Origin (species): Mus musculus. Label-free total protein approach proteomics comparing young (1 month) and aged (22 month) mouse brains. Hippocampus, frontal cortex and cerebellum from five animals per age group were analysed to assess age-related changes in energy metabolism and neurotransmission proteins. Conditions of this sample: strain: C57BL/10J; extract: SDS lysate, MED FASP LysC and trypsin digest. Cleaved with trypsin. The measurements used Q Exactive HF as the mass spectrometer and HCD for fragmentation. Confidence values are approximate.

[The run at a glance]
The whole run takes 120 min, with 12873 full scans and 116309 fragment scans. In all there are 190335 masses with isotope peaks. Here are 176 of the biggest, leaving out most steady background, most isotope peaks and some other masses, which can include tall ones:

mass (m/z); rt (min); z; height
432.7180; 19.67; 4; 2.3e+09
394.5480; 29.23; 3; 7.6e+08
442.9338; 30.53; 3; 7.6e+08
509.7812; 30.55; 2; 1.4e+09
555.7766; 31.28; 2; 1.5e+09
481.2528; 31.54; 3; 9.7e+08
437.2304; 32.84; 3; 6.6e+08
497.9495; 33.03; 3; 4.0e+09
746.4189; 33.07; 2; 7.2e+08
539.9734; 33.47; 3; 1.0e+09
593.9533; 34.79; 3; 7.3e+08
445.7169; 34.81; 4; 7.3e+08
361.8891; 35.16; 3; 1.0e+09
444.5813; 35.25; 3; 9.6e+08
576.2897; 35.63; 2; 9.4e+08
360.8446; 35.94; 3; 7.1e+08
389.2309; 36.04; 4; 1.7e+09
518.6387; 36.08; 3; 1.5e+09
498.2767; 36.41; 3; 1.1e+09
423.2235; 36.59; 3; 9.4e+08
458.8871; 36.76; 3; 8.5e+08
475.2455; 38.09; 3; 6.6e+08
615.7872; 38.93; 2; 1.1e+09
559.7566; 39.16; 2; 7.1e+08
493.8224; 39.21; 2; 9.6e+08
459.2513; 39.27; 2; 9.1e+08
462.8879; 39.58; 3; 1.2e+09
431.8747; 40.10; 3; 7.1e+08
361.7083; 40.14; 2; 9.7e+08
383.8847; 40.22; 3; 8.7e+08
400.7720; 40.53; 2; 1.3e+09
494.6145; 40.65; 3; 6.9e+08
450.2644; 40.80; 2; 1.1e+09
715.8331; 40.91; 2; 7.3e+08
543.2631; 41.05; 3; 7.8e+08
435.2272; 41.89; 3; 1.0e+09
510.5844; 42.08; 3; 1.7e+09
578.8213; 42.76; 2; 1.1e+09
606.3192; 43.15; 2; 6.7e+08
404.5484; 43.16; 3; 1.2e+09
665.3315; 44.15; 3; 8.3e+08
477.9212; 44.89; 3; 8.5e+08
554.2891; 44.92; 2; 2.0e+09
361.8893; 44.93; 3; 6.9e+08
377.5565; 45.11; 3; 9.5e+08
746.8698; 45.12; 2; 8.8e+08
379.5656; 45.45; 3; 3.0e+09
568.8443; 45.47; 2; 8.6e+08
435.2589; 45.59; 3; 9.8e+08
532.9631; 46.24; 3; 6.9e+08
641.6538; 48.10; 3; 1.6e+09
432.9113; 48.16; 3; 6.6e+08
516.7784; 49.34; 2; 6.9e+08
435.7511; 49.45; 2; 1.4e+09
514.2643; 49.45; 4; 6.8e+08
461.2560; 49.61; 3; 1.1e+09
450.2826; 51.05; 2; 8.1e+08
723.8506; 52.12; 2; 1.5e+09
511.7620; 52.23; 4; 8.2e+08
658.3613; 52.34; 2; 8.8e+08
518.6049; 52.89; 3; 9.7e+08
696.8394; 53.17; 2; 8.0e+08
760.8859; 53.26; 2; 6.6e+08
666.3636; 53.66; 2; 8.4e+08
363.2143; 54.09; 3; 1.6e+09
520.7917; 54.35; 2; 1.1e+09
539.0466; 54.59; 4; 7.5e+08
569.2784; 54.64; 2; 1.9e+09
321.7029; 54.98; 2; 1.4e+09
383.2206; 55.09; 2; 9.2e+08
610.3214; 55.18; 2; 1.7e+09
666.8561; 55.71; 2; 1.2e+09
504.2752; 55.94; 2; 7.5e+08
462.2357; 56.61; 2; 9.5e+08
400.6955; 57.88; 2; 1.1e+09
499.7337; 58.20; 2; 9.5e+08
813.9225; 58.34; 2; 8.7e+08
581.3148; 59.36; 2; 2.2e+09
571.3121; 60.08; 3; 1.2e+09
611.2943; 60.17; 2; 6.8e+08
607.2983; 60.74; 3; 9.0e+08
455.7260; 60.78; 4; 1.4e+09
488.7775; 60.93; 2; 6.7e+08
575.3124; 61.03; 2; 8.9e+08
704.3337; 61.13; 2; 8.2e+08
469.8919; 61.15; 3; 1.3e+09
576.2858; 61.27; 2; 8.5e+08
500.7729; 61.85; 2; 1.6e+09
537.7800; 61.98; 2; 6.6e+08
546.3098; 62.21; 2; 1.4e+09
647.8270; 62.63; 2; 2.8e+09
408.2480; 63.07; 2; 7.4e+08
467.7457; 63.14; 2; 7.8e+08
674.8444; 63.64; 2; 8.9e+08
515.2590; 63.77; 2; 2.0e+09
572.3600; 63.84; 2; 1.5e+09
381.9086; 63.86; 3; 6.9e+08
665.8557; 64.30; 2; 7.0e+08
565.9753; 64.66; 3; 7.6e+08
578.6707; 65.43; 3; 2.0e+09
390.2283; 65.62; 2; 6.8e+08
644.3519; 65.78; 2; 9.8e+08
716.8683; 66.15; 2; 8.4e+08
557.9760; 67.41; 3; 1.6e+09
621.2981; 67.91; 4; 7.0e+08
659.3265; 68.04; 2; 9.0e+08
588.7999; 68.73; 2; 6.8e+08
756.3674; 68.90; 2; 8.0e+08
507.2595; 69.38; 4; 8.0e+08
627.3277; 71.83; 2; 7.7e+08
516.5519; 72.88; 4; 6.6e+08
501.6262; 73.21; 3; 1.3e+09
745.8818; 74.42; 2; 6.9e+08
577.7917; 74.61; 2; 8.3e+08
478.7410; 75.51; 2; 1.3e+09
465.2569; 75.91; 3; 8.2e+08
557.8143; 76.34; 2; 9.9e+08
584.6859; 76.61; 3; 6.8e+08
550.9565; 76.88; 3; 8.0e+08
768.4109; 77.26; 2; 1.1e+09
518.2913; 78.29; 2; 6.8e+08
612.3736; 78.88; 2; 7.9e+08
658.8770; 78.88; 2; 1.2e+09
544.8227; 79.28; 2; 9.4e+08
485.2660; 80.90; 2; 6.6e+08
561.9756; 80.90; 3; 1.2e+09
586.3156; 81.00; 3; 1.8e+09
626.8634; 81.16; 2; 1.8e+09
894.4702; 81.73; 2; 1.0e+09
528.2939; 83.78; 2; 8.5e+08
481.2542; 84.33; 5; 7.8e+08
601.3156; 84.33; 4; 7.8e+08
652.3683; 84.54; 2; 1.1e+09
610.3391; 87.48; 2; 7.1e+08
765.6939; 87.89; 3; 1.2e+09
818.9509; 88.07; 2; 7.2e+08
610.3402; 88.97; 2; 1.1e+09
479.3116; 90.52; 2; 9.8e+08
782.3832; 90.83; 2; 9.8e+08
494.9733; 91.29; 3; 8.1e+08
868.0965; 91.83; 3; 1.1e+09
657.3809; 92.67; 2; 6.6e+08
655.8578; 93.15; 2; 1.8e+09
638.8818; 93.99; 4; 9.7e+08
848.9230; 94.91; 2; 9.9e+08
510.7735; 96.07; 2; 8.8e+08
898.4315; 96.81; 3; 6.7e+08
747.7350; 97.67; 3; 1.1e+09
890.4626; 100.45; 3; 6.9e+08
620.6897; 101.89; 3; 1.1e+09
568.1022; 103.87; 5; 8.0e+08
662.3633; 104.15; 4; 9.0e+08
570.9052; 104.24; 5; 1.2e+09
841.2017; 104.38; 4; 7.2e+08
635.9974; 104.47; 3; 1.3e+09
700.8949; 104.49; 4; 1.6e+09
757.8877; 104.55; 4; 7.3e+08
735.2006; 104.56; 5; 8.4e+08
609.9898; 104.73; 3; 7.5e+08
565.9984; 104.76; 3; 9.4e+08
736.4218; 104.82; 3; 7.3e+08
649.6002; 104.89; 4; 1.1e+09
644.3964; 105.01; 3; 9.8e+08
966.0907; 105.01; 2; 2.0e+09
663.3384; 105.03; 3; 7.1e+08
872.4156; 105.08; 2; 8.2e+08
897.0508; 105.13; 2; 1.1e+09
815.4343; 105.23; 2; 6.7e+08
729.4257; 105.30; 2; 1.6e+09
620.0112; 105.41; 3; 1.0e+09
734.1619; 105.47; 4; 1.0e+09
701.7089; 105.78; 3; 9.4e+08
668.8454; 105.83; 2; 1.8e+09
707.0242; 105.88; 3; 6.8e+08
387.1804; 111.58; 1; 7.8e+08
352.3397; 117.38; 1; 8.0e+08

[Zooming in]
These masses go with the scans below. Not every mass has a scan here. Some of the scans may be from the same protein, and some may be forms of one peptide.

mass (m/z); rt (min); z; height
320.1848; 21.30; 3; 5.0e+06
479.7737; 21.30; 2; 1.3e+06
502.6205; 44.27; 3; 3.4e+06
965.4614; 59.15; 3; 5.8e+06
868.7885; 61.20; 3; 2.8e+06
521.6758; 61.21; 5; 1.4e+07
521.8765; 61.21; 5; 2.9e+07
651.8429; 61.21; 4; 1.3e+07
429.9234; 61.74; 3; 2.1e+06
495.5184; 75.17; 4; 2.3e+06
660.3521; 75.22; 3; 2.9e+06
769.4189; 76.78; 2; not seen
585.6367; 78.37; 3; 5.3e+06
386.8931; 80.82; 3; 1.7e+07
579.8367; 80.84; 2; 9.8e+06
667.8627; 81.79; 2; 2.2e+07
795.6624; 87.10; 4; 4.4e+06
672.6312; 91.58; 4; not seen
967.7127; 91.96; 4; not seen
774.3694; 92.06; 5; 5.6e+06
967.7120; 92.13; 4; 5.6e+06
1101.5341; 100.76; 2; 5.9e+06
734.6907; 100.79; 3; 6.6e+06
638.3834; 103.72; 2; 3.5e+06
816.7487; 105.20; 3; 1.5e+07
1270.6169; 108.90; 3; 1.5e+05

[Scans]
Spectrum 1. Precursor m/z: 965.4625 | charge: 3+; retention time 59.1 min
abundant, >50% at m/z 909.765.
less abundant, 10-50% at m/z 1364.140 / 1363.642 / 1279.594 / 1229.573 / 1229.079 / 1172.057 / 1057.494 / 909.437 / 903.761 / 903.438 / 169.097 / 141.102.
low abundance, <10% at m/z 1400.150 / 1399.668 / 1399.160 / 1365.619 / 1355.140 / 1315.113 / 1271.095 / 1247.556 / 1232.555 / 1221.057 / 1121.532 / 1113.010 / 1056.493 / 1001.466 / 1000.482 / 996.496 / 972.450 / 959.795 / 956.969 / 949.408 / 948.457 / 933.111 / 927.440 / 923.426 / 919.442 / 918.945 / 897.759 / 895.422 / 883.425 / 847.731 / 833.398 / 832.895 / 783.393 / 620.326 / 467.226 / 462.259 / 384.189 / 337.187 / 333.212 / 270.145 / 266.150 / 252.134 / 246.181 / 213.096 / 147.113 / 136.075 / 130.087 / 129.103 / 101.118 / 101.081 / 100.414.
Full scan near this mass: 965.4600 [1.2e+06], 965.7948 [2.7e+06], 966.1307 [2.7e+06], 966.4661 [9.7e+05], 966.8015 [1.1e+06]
Candidates: {"PAPATNTQNYATYREGYNVYGTESVK": "99%"}
Peak annotations:
129.103 y1-18
130.087 y1-17
136.075 Imm-Y
141.102 a2
147.113 y1
169.097 b2
246.181 y2
252.134 internal PAT-18
266.150 b3
270.145 internal PAT
333.212 y3
337.187 b4
384.189 internal PATN
462.259 y4
620.326 y6
783.393 y7
832.895 y14(2+)
833.398 y14(2+) 13C
883.425 y15(2+)
895.422 b9
918.945 y16(2+)
919.442 y16(2+) 13C
933.111 y25(3+)
959.795 p-17(3+)
996.496 y9
1000.482 y17(2+)
1056.493 b19(2+)
1057.494 y18(2+)
1113.010 y19-17(2+)
1121.532 y19(2+)
1172.057 y20(2+)
1229.079 y21(2+)
1229.573 y21(2+) 13C
1271.095 y22-17(2+)
1279.594 y22(2+)
1315.113 y23(2+)
1355.140 y24-17(2+)
1363.642 y24(2+)
1364.140 y24(2+) 13C
1365.619 b25-18(2+)
1399.160 y25(2+)
1399.668 y25(2+) 13C

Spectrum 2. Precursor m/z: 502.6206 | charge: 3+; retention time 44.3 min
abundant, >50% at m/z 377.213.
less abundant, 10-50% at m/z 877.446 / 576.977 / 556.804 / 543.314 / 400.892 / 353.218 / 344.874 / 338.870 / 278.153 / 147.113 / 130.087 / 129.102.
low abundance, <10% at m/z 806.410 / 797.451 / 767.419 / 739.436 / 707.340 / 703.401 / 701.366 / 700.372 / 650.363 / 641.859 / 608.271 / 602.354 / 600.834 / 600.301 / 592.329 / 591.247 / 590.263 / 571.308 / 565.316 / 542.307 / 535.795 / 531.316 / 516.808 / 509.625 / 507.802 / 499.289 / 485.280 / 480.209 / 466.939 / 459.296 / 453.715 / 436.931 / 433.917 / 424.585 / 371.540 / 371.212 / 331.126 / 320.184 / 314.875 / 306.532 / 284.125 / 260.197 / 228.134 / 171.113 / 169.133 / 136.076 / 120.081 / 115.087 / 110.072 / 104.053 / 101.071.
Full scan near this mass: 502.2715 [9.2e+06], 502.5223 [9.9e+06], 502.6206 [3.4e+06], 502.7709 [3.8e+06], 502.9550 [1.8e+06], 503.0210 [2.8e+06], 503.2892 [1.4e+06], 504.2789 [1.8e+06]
Candidates: {"SRIQGPQPVPGEIK": "90%"}
Peak annotations:
101.071 Imm-Q
129.102 y1-18
130.087 y1-17
147.113 y1
260.197 y2
320.184 b6(2+)
485.280 b4
542.307 b5
543.314 y5
739.436 y7
767.419 b7

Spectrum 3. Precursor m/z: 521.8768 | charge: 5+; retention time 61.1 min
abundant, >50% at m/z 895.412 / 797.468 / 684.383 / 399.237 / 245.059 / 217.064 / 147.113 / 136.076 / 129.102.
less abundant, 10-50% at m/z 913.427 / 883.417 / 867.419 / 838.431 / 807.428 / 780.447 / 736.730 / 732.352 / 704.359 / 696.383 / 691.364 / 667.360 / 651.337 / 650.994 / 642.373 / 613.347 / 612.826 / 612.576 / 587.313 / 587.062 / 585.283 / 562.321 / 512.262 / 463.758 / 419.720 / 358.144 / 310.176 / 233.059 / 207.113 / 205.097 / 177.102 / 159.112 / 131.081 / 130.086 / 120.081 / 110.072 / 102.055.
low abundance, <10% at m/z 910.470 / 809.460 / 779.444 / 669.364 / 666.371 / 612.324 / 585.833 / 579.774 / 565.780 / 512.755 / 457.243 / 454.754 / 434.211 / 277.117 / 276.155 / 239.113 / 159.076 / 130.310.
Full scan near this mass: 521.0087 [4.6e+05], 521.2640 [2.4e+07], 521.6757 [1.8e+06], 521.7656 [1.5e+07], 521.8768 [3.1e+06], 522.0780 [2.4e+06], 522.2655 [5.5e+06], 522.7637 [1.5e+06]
Candidates: {"SATHFTGRYHYLGGRFVPPALEK isolated at M+1": "90%"}
Peak annotations:
102.055 Imm-E
110.072 Imm-H
120.081 Imm-F
129.102 y1-18
130.086 y1-17
131.081 a2
136.076 Imm-Y
147.113 y1
159.076 b2
276.155 y2
579.774 b10(2+)
585.833 y11(2+)
642.373 y12(2+)
650.994 b17(3+)
736.730 y19(3+)

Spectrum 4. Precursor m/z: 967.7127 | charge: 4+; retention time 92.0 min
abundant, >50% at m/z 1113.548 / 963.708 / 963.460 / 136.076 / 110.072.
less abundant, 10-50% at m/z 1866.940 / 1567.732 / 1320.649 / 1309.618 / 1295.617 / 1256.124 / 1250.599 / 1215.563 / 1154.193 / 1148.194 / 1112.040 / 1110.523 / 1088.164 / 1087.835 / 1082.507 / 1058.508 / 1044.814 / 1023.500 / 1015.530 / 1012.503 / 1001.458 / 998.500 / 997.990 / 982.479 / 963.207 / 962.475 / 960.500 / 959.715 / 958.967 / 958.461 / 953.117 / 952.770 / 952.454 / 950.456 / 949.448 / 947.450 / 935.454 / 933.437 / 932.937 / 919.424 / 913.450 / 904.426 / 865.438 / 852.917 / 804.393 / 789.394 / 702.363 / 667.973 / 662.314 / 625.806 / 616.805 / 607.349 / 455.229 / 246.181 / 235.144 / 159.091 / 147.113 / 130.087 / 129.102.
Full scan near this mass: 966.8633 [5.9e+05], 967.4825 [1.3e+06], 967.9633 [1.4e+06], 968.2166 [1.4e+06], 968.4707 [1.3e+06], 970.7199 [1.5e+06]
Candidates: {"REVMSVSYASTNLEWLHGCPPPYHTFEEPTYVK": "99%"}
Peak annotations:
110.072 Imm-H
129.102 y1-18
130.087 y1-17
136.076 Imm-Y
147.113 y1
159.091 Imm-W
246.181 y2
455.229 internal PPPY
607.349 y5
616.805 y10-18(2+)
625.806 y10(2+)
667.973 y17(3+)
702.363 b6
789.394 b7
804.393 y13(2+)
852.917 y14(2+)
865.438 y7
904.426 y15(2+)
932.937 y16(2+)
933.437 y16(2+) 13C
952.454 b8
952.770 b25(3+)
963.207 p-18(4+)
963.460 p-17(4+)
963.708 p-17(4+) 13C
1001.458 y17(2+)
1012.503 y8
1023.500 b9
1044.814 b27(3+)
1082.507 b19(2+)
1087.835 b28(3+)
1088.164 b28(3+) 13C
1110.523 b10
1113.548 y9
1215.563 y20(2+)
1250.599 y10
1309.618 b23(2+)
1567.732 b14
1866.940 b16

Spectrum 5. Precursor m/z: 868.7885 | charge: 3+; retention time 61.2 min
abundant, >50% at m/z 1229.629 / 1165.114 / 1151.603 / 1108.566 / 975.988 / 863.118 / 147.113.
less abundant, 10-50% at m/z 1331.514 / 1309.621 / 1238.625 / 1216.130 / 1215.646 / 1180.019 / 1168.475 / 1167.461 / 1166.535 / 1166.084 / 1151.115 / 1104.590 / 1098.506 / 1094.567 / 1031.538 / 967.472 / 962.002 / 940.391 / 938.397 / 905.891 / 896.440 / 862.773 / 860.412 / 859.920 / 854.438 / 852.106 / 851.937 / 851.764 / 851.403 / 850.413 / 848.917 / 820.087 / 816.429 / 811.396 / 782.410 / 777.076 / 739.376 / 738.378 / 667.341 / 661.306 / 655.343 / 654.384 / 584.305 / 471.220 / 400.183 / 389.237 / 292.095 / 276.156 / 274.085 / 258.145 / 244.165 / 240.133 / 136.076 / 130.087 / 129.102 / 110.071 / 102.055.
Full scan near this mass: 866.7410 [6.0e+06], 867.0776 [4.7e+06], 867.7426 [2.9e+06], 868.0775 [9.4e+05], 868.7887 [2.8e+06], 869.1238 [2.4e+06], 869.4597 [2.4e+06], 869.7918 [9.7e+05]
Candidates: {"SATHFTGRYHYLGGRFVPPALEK": "90%"}
Peak annotations:
102.055 Imm-E
110.071 Imm-H
129.102 y1-18
130.087 y1-17
136.076 Imm-Y
147.113 y1
258.145 y2-18
276.156 y2
389.237 y3
654.384 y6
661.306 b11(2+)
862.773 p-18(3+)
863.118 p-17(3+)
967.472 b17-17(2+)
975.988 b17(2+)
1104.590 y19(2+)
1108.566 b20(2+)
1165.114 b21(2+)
1229.629 b22(2+)

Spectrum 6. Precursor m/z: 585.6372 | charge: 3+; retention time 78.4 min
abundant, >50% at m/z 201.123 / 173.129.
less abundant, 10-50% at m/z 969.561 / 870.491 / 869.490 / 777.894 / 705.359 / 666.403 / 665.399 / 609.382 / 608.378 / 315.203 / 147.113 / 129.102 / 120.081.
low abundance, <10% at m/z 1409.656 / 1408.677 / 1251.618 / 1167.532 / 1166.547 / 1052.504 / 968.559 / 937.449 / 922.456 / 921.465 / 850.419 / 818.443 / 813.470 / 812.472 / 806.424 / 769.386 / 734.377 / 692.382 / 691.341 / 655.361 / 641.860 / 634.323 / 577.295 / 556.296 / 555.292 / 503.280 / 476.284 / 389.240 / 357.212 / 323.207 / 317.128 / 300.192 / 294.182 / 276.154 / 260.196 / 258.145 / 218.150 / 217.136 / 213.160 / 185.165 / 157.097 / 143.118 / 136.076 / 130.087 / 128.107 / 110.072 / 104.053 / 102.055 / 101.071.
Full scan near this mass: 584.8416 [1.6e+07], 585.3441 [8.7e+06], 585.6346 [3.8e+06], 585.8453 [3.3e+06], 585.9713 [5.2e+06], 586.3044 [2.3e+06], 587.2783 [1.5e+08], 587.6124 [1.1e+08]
Candidates: {"SLSFRSQMLAMNIEK": "99%"}
Peak annotations:
101.071 Imm-Q
102.055 Imm-E
104.053 Imm-M
120.081 Imm-F
129.102 y1-18
130.087 y1-17
147.113 y1
173.129 a2
201.123 b2
258.145 y2-18
276.154 y2
317.128 internal AMN
389.240 y3
503.280 y4
634.323 y5
705.359 y6
734.377 y12(2+)
769.386 y13-17(2+)
777.894 y13(2+)
818.443 y7
937.449 b8
Likely co-fragmented peptide: SLVGFGPPVPAK, 2+, precursor 584.84. Ions: y2 218.150, b3 300.192, y3 315.203, b4 357.212, y6 608.378, y7 665.399, y8 812.472, y9 869.490, y10 968.559

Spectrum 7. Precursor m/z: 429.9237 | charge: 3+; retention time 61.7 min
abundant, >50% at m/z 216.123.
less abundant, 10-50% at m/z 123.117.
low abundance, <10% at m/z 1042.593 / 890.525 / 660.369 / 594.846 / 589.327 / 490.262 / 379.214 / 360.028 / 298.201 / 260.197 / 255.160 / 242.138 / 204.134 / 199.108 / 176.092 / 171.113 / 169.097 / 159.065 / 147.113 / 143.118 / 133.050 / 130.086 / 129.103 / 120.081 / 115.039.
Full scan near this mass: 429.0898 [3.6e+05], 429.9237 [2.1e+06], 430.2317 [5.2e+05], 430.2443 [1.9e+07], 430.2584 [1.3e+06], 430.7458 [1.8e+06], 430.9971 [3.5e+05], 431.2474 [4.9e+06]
Candidates: {"VGLQVNRNLFK": "90%"}
Peak annotations:
120.081 Imm-F
129.103 a2
130.086 y1-17
147.113 y1
204.134 y3(2+)
594.846 y10(2+)
890.525 y7

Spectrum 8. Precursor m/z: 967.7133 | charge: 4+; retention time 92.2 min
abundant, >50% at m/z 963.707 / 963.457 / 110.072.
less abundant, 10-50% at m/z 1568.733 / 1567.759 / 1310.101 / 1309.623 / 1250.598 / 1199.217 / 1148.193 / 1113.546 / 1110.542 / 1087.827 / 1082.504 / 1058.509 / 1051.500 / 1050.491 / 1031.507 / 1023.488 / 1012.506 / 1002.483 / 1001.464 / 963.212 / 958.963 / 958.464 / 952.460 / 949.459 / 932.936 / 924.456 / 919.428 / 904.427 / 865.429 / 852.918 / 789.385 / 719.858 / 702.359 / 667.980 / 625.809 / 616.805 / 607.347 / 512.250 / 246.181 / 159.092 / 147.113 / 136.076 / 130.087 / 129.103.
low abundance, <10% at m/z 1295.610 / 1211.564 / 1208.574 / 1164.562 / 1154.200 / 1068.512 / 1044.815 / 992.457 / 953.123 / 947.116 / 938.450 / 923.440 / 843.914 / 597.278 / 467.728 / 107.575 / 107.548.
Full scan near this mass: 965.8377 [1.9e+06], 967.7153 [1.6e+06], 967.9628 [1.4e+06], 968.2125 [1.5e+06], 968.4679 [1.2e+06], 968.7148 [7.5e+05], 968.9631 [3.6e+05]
Same precursor as scan 4 and at about the same time. The peaks in common include scan 4's y9, y10, y10(2+), y14(2+), y15(2+), y16(2+), y17(2+) and y17(3+).
Candidates: {"REVMSVSYASTNLEWLHGCPPPYHTFEEPTYVK": "99%"}
Peak annotations:
110.072 Imm-H
129.103 y1-18
130.087 y1-17
136.076 Imm-Y
147.113 y1
159.092 Imm-W
246.181 y2
467.728 b8-18(2+)
512.250 b9(2+)
597.278 b11-18(2+)
607.347 y5
616.805 y10-18(2+)
625.809 y10(2+)
667.980 y17(3+)
702.359 b6
719.858 b13(2+)
789.385 b7
843.914 y14-18(2+)
852.918 y14(2+)
865.429 y7
904.427 y15(2+)
932.936 y16(2+)
952.460 b8
963.212 p-18(4+)
963.457 p-17(4+)
963.707 p-17(4+) 13C
992.457 y17-18(2+)
1001.464 y17(2+)
1002.483 b17(2+)
1012.506 y8
1023.488 b9
1044.815 b27(3+)
1082.504 b19(2+)
1087.827 b28(3+)
1110.542 b10
1113.546 y9
1211.564 b11
1250.598 y10
1309.623 b23(2+)
1567.759 b14

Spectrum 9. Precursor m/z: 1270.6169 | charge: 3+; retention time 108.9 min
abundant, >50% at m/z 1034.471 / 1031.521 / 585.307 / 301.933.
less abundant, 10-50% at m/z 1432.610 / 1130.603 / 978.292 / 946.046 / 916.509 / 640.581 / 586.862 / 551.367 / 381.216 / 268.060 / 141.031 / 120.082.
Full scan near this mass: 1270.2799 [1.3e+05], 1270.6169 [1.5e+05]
Candidates: {"MDIPFLGEMPPEPMMVDELYELVVDAIFGFSFK isolated at M+3": "60%"}
Peak annotations:
120.082 Imm-F
381.216 y3
585.307 y5
916.509 y8
1031.521 y9
1034.471 b9
1130.603 y10

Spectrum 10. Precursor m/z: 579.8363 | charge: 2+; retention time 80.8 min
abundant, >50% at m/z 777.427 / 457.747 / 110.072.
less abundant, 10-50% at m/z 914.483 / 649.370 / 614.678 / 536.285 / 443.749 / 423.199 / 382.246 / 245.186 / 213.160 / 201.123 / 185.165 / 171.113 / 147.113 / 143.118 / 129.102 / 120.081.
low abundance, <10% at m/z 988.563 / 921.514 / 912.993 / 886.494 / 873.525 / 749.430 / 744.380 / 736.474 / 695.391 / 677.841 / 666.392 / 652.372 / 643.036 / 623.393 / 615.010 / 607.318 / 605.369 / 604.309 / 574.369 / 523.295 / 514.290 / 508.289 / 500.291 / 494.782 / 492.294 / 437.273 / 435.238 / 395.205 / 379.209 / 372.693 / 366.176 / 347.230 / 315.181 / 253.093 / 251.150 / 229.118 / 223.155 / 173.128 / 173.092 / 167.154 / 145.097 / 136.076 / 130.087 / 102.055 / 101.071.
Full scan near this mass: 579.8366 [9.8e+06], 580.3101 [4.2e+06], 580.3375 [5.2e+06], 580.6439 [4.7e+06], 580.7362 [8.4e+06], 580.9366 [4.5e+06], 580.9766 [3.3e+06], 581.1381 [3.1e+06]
Candidates: {"AVDHILQHLL": "99%"}
Peak annotations:
101.071 Imm-Q
110.072 Imm-H
143.118 a2
171.113 b2
223.155 internal HI-28
245.186 y2
251.150 internal HI
253.093 internal DH
366.176 internal DHI
379.209 internal LQH
382.246 y3
395.205 a4
423.199 b4
437.273 y7(2+)
457.747 b8(2+)
492.294 y4-18
494.782 y8(2+)
508.289 a5
514.290 b9(2+)
536.285 b5
623.393 y5
649.370 b6
736.474 y6
749.430 a7
777.427 b7
873.525 y7
886.494 a8
914.483 b8
988.563 y8

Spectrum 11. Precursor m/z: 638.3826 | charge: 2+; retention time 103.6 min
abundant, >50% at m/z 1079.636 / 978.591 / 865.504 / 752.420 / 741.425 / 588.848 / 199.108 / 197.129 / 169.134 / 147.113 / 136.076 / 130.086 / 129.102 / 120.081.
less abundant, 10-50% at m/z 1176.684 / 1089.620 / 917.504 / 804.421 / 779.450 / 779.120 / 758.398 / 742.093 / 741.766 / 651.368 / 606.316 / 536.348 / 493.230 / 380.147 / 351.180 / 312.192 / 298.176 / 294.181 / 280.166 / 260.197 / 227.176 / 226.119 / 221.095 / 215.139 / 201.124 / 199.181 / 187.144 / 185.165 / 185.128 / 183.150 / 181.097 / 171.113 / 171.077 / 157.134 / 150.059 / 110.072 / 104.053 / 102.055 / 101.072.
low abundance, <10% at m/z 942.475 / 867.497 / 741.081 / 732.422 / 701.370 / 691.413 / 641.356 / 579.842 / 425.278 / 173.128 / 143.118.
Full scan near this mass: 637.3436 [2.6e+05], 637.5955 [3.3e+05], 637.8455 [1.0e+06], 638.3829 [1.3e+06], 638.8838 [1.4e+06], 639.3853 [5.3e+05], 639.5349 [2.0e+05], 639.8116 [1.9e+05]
Candidates: {"VPTLLTDYILK": "99%"}
Peak annotations:
129.102 y1-18
130.086 y1-17
136.076 Imm-Y
147.113 y1
169.134 a2
171.113 internal PT-28
181.097 internal PT-18
187.144 internal TL-28
197.129 b2
199.108 internal PT
199.181 internal LL-28
215.139 internal TL
227.176 internal LL
260.197 y2
280.166 b3-18
294.181 internal PTL-18
298.176 b3
312.192 internal PTL
380.147 internal TDY
425.278 internal PTLL
493.230 internal LTDY
536.348 y4
579.842 y10-18(2+)
588.848 y10(2+)
651.368 y5
752.420 y6
865.504 y7
978.591 y8
1079.636 y9
1176.684 y10

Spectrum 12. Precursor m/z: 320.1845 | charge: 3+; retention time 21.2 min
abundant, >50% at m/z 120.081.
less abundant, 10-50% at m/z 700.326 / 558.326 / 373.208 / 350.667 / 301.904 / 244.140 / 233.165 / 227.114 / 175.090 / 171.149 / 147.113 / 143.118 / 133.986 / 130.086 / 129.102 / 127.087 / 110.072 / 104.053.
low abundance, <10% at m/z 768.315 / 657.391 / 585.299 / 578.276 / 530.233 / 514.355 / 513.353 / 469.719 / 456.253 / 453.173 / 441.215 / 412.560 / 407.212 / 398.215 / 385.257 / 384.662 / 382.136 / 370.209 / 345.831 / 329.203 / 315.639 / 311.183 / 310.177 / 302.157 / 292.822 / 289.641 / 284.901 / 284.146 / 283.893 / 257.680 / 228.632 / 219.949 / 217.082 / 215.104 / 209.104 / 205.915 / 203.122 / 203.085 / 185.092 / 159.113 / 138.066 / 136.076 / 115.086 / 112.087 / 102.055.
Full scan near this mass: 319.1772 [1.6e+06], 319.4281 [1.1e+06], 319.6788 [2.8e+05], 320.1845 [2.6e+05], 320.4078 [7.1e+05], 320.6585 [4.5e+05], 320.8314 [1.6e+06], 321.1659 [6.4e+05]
Candidates: {"AMVVGKPEK": "99%"}
Peak annotations:
102.055 Imm-E
104.053 Imm-M
129.102 y1-18
130.086 y1-17
147.113 y1
175.090 a2
203.085 b2
284.146 b3-18
302.157 b3
329.203 y6(2+)
373.208 y3
558.326 y5
657.391 y6

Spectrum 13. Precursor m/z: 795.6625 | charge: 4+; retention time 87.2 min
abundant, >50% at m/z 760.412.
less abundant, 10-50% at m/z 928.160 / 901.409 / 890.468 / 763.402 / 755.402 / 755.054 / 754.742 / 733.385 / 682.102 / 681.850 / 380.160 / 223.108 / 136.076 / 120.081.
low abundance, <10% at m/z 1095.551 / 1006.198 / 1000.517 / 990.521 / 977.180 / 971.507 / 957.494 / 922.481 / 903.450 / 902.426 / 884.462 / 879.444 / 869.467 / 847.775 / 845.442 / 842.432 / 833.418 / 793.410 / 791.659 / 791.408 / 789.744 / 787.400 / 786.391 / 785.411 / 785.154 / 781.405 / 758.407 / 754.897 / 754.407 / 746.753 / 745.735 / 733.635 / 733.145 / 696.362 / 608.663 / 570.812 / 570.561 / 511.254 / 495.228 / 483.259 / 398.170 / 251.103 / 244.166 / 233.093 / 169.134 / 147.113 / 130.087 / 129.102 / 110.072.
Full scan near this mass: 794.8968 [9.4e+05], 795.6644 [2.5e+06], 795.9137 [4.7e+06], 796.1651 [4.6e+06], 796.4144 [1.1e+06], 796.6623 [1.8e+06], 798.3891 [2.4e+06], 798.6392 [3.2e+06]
Candidates: not identified

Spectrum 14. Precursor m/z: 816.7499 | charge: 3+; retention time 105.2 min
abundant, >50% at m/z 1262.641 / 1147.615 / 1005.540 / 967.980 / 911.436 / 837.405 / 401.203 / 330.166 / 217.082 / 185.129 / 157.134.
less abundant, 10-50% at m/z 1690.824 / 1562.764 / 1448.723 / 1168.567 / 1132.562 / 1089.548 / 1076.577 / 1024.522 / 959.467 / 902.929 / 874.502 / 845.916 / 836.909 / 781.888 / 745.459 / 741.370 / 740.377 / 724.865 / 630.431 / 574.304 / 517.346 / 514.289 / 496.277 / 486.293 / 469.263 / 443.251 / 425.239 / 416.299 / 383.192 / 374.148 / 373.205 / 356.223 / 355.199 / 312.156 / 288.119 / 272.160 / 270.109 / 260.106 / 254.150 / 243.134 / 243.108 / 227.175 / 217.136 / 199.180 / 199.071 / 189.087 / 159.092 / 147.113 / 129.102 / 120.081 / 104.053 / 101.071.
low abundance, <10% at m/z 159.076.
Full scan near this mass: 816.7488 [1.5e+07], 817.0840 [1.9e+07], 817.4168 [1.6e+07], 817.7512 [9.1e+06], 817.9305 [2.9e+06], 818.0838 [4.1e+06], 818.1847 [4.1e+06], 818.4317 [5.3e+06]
Candidates: {"LASEILMQNWDAAMEDLTRLK": "99%"}
Peak annotations:
101.071 Imm-Q
104.053 Imm-M
129.102 y1-18
147.113 y1
157.134 a2
159.076 internal AS
159.092 Imm-W
185.129 b2
189.087 internal SE-28
199.071 internal SE-18
199.180 internal IL-28
217.082 internal SE
227.175 internal IL
243.108 internal QN
243.134 internal EI
254.150 b3-18
260.106 internal MQ
270.109 internal ASE-18
272.160 b3
288.119 internal ASE
312.156 internal SEI-18
330.166 internal SEI
374.148 internal MQN
383.192 b4-18
401.203 b4
416.299 y3
443.251 internal SEIL
486.293 a5
496.277 b5-18
514.289 b5
517.346 y4
630.431 y5
724.865 y12(2+)
745.459 y6
781.888 y13(2+)
836.909 y14-18(2+)
837.405 y14-17(2+)
845.916 y14(2+)
874.502 y7
902.929 y15-17(2+)
911.436 y15(2+)
959.467 y16-17(2+)
967.980 y16(2+)
1005.540 y8
1024.522 y17(2+)
1076.577 y9
1132.562 y19(2+)
1147.615 y10
1262.641 y11
1448.723 y12
1562.764 y13
1690.824 y14

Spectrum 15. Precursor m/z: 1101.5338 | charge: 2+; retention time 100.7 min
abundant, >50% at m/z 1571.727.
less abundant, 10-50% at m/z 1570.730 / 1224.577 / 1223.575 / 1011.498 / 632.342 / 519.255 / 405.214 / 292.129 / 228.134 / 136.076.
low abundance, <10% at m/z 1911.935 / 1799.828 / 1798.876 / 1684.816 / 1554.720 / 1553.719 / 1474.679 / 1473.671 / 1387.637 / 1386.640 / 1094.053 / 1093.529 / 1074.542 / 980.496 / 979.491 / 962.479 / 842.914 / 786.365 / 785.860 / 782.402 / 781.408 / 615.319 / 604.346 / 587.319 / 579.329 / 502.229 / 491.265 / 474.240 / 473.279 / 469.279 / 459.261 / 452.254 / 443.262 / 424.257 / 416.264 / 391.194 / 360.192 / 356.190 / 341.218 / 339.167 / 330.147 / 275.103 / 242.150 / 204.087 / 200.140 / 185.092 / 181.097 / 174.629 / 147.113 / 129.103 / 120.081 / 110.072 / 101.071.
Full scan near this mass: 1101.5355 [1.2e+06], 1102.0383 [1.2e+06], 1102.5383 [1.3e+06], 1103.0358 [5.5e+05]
Candidates: {"YQLNLPSYPDTECVYRLQ": "99%"}
Peak annotations:
101.071 Imm-Q
136.076 Imm-Y
185.092 internal PS
200.140 internal LN-28
228.134 internal LN
242.150 y2-18
275.103 b2-17
292.129 b2
341.218 internal LNL
405.214 b3
416.264 y3
469.279 internal QLNL
491.265 a4
502.229 b4-17
519.255 b4
579.329 y4
604.346 a5
615.319 b5-17
632.342 b5
781.408 y6
785.860 y13(2+)
962.479 b8-17
979.491 b8
1011.498 y8
1223.575 y10
1224.577 y10 13C
1386.640 y11
1473.671 y12
1553.719 y13-17
1554.720 y13-17 13C
1570.730 y13

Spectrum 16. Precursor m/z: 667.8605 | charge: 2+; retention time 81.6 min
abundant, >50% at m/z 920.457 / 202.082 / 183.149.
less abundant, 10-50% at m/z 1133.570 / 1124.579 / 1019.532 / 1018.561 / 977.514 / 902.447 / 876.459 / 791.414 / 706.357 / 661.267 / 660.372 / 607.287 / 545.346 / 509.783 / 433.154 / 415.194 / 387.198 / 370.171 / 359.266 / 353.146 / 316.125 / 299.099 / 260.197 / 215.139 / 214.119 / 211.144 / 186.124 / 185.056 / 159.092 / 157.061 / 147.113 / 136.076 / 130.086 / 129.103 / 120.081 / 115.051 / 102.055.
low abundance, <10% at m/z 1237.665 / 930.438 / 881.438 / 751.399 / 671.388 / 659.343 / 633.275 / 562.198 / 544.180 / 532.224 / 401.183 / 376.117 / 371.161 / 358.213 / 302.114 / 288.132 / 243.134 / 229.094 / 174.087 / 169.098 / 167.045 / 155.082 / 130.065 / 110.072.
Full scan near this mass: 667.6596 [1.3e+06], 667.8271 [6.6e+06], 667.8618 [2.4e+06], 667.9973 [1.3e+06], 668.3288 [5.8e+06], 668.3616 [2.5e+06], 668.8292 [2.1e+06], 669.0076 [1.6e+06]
Candidates: {"PLFTGLVTQCQK": "99%"}
Peak annotations:
120.081 Imm-F
129.103 y1-18
130.086 y1-17
147.113 y1
183.149 a2
211.144 b2
358.213 b3
607.287 y5
659.343 p-17(2+)
706.357 y6
876.459 y8
977.514 y9
1124.579 y10
1237.665 y11

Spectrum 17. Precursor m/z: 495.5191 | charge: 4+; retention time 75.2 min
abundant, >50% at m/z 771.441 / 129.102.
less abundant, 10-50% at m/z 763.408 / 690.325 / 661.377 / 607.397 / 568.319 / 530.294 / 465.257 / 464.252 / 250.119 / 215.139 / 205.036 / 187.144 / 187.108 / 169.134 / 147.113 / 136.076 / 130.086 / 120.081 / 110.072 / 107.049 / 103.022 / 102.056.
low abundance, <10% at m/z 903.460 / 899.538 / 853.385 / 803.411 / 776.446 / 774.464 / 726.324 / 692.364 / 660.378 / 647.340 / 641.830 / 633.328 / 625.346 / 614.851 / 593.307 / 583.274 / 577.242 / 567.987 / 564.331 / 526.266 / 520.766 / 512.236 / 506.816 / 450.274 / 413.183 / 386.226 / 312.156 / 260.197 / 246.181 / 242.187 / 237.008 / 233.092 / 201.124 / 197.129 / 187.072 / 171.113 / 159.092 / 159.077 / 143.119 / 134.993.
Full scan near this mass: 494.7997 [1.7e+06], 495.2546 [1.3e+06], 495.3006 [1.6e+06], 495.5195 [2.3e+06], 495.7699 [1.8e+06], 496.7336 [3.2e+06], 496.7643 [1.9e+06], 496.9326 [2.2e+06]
Candidates: {"NYIRTCTDIKPEWLVK": "99%"}
Peak annotations:
102.056 Imm-E
129.102 y1-18
130.086 y1-17
136.076 Imm-Y
147.113 y1
159.092 Imm-W
246.181 y2
250.119 a2
386.226 y6(2+)
413.183 internal PEW
450.274 y7(2+)
506.816 y8(2+)
526.266 internal PEWL
530.294 y13(3+)
564.331 y9(2+)
567.987 y14(3+)
568.319 y14(3+) 13C
614.851 y10(2+)
771.441 y6
899.538 y7

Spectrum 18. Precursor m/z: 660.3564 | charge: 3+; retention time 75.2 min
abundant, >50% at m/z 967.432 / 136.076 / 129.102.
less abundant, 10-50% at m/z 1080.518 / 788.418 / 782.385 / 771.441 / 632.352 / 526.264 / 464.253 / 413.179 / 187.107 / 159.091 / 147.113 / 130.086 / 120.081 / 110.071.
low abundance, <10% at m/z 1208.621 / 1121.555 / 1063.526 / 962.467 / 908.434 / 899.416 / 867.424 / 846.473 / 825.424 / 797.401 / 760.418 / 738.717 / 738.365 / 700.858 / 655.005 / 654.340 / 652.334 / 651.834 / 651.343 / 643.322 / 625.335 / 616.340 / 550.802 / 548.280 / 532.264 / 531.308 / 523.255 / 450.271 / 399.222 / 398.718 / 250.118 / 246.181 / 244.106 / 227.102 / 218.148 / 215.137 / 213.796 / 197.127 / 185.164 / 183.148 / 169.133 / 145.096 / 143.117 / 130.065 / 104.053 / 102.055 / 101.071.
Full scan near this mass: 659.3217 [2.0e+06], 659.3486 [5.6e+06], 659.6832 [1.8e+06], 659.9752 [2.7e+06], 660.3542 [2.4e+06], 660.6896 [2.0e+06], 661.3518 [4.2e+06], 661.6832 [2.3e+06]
The same neutral mass as scan 17, in a different charge state and at about the same time. Shared peaks include scan 17's y1, y2, y6 and y7(2+).
Candidates: {"NYIRTCTDIKPEWLVK": "90%"}
Peak annotations:
102.055 Imm-E
129.102 y1-18
130.086 y1-17
136.076 Imm-Y
147.113 y1
159.091 Imm-W
246.181 y2
250.118 a2
450.271 y7(2+)
526.264 internal PEWL
625.335 internal PEWLV
771.441 y6
967.432 b8
1080.518 b9
1208.621 b10

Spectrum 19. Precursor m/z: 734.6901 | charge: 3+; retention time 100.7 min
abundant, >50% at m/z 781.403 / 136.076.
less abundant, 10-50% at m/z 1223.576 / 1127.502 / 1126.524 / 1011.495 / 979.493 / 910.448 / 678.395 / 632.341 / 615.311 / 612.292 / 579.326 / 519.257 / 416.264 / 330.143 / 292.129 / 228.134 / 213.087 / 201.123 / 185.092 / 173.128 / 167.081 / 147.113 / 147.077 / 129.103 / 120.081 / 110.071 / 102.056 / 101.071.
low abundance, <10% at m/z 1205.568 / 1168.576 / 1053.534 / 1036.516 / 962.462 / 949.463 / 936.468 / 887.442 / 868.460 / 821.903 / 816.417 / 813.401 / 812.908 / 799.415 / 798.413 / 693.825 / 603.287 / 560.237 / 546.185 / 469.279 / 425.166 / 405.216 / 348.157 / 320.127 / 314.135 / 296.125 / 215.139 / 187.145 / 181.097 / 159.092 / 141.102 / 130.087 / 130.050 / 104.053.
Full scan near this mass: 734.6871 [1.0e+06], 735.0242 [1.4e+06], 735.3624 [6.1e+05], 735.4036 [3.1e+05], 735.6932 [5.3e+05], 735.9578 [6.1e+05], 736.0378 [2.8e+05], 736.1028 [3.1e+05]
Same neutral mass as scan 15, at another charge and at about the same time. Shared peaks include scan 15's b4, b5, b8, y3, y4, y6, y8 and y10.
Candidates: {"YQLNLPSYPDTECVYRLQ": "99%"}
Peak annotations:
101.071 Imm-Q
102.056 Imm-E
130.050 y1-17
136.076 Imm-Y
147.077 y1
167.081 internal PS-18
185.092 internal PS
213.087 internal PD
228.134 internal LN
292.129 b2
296.125 internal PDT-18
314.135 internal PDT
330.143 internal PSY-18
348.157 internal PSY
405.216 b3
416.264 y3
469.279 internal QLNL
519.257 b4
546.185 internal PDTEC
560.237 internal PSYPD
579.326 y4
603.287 y10-18(2+)
612.292 y10(2+)
615.311 b5-17
632.341 b5
678.395 y5
693.825 y11(2+)
781.403 y6
798.413 b7-18
910.448 y7
962.462 b8-17
979.493 b8
1011.495 y8
1126.524 y9
1205.568 y10-18
1223.576 y10

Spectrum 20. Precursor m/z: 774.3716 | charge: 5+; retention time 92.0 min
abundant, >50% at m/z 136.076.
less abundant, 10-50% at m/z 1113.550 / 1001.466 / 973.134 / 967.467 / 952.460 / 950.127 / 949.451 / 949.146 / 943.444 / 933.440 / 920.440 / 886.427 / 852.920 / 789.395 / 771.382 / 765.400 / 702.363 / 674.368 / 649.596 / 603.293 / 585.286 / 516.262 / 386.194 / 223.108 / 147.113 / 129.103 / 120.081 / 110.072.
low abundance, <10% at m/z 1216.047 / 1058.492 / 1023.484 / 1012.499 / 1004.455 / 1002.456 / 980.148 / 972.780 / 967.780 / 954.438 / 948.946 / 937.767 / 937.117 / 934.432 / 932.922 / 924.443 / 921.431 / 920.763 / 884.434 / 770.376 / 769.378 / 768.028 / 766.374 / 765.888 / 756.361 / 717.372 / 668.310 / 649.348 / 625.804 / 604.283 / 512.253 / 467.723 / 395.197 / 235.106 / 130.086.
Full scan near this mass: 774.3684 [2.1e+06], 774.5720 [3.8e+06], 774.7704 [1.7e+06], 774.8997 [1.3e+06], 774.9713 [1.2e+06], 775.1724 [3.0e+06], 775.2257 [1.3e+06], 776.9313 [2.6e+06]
Same neutral mass as scan 4, in a different charge state and at about the same time. Recurring here: that scan's b8, b9, y1, y8, y9, y10(2+), y14(2+) and y17(2+).
Candidates: {"REVMSVSYASTNLEWLHGCPPPYHTFEEPTYVK": "90%"}
Peak annotations:
110.072 Imm-H
120.081 Imm-F
129.103 y1-18
130.086 y1-17
136.076 Imm-Y
147.113 y1
386.194 b7-18(2+)
395.197 b7(2+)
467.723 b8-18(2+)
512.253 b9(2+)
516.262 b4
585.286 b5-18
603.293 b5
625.804 y10(2+)
674.368 a6
702.363 b6
771.382 b7-18
789.395 b7
852.920 y14(2+)
886.427 y22(3+)
952.460 b8
1001.466 y17(2+)
1012.499 y8
1023.484 b9
1113.550 y9

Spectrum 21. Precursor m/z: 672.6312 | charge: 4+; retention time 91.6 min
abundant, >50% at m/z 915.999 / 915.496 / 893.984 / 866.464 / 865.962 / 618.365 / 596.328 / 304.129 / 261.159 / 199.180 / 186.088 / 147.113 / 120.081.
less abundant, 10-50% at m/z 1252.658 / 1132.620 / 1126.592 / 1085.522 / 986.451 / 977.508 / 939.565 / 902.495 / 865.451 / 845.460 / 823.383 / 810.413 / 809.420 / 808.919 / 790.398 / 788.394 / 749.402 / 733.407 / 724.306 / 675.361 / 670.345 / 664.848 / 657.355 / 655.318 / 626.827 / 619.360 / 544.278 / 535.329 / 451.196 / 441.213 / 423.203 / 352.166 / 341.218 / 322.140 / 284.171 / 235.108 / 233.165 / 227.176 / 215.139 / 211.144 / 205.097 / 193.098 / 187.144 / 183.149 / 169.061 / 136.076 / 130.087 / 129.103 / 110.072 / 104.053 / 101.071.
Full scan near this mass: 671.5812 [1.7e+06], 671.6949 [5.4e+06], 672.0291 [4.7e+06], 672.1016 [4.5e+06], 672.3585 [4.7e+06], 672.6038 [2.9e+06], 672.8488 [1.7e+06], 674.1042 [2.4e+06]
Candidates: {"IIPLYSTLPPQQQQRIFEPPPPK": "90%"}
Peak annotations:
101.071 Imm-Q
120.081 Imm-F
129.103 y1-18
130.087 y1-17
136.076 Imm-Y
147.113 y1
199.180 a2
227.176 b2
341.218 y3
535.329 y5
596.328 y15(3+)
845.460 y14(2+)
893.984 y15(2+)

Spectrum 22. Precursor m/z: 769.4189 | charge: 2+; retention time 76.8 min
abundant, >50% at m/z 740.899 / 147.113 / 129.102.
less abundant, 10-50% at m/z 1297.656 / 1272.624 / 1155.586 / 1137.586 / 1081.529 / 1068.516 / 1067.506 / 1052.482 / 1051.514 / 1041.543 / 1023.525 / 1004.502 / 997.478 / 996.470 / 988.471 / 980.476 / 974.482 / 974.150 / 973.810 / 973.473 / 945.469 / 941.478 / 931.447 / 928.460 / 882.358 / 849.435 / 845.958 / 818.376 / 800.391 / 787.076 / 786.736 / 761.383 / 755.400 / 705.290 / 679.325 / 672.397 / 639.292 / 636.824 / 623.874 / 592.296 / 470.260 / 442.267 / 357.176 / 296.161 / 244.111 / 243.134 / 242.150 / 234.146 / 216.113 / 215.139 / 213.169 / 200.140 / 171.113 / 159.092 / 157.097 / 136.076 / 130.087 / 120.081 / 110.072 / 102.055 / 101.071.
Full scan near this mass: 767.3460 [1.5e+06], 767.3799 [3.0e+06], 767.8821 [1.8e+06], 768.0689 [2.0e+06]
Candidates: no reliable match
A peptide near this m/z would explain some peaks: ADIGIAM(ox)GISGSDVSK, 2+, precursor 768.89. Ions: y1 147.113, y2 234.146, b4 357.176, b5 470.260, y6 592.296, y7 679.325, y9 849.435, b10 945.469, y10 996.470, y11 1067.506

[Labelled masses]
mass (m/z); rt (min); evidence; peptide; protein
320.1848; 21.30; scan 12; AMVVGKPEK; Hdhd2
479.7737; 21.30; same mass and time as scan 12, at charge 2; AMVVGKPEK; Hdhd2
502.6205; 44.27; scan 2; SRIQGPQPVPGEIK; Slc25a21
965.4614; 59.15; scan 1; PAPATNTQNYATYREGYNVYGTESVK; Gria3
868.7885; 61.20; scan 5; SATHFTGRYHYLGGRFVPPALEK; Naxe
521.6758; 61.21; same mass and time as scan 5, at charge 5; SATHFTGRYHYLGGRFVPPALEK; Naxe
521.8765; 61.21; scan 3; SATHFTGRYHYLGGRFVPPALEK isolated at M+1; Naxe
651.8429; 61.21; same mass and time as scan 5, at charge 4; SATHFTGRYHYLGGRFVPPALEK; Naxe
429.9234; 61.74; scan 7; VGLQVNRNLFK; Slc25a21
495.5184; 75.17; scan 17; NYIRTCTDIKPEWLVK; Dhx15
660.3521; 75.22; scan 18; NYIRTCTDIKPEWLVK; Dhx15
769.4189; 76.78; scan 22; unlabelled; -
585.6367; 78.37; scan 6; SLSFRSQMLAMNIEK; Eif3e
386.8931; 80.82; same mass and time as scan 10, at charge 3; AVDHILQHLL; Hdhd2
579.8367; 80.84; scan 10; AVDHILQHLL; Hdhd2
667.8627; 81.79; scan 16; PLFTGLVTQCQK; Naxe
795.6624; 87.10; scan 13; unlabelled; -
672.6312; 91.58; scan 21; IIPLYSTLPPQQQQRIFEPPPPK; Dhx15
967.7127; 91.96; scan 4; REVMSVSYASTNLEWLHGCPPPYHTFEEPTYVK; Mtco1
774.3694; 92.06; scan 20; REVMSVSYASTNLEWLHGCPPPYHTFEEPTYVK; Mtco1
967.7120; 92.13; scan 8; REVMSVSYASTNLEWLHGCPPPYHTFEEPTYVK; Mtco1
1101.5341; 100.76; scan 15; YQLNLPSYPDTECVYRLQ; Naxe
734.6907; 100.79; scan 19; YQLNLPSYPDTECVYRLQ; Naxe
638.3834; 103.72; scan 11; VPTLLTDYILK; Fez1
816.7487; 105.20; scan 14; LASEILMQNWDAAMEDLTRLK; Eif3e
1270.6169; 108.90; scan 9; MDIPFLGEMPPEPMMVDELYELVVDAIFGFSFK isolated at M+3 (uncertain); Naxe, if the peptide is right

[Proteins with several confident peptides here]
- Scans 2 and 7: 2 peptides of Mitochondrial 2-oxodicarboxylate carrier (Slc25a21, Q8BZ09). These scans cover residues 134-144 and 232-245 of its 298 residues.
- Scans 3, 5, 15, 16 and 19: 3 peptides of NAD(P)H-hydrate epimerase (Naxe, Q8K4Z3). These scans cover residues 143-154, 241-263 and 265-282 of its 282 residues. Scan 9 may belong here too.
- Scans 6 and 14: 2 peptides of Eukaryotic translation initiation factor 3 subunit E (Eif3e, P60229). These scans cover residues 173-193 and 410-424 of its 445 residues.
- Scans 10 and 12: 2 peptides of Haloacid dehalogenase-like hydrolase domain-containing protein 2 (Hdhd2, Q3UGR5). These scans cover residues 174-182 and 250-259 of its 259 residues.
- Scans 17, 18 and 21: 2 peptides of ATP-dependent RNA helicase DHX15 (Dhx15, O35286). These scans cover residues 385-407 and 745-760 of its 795 residues.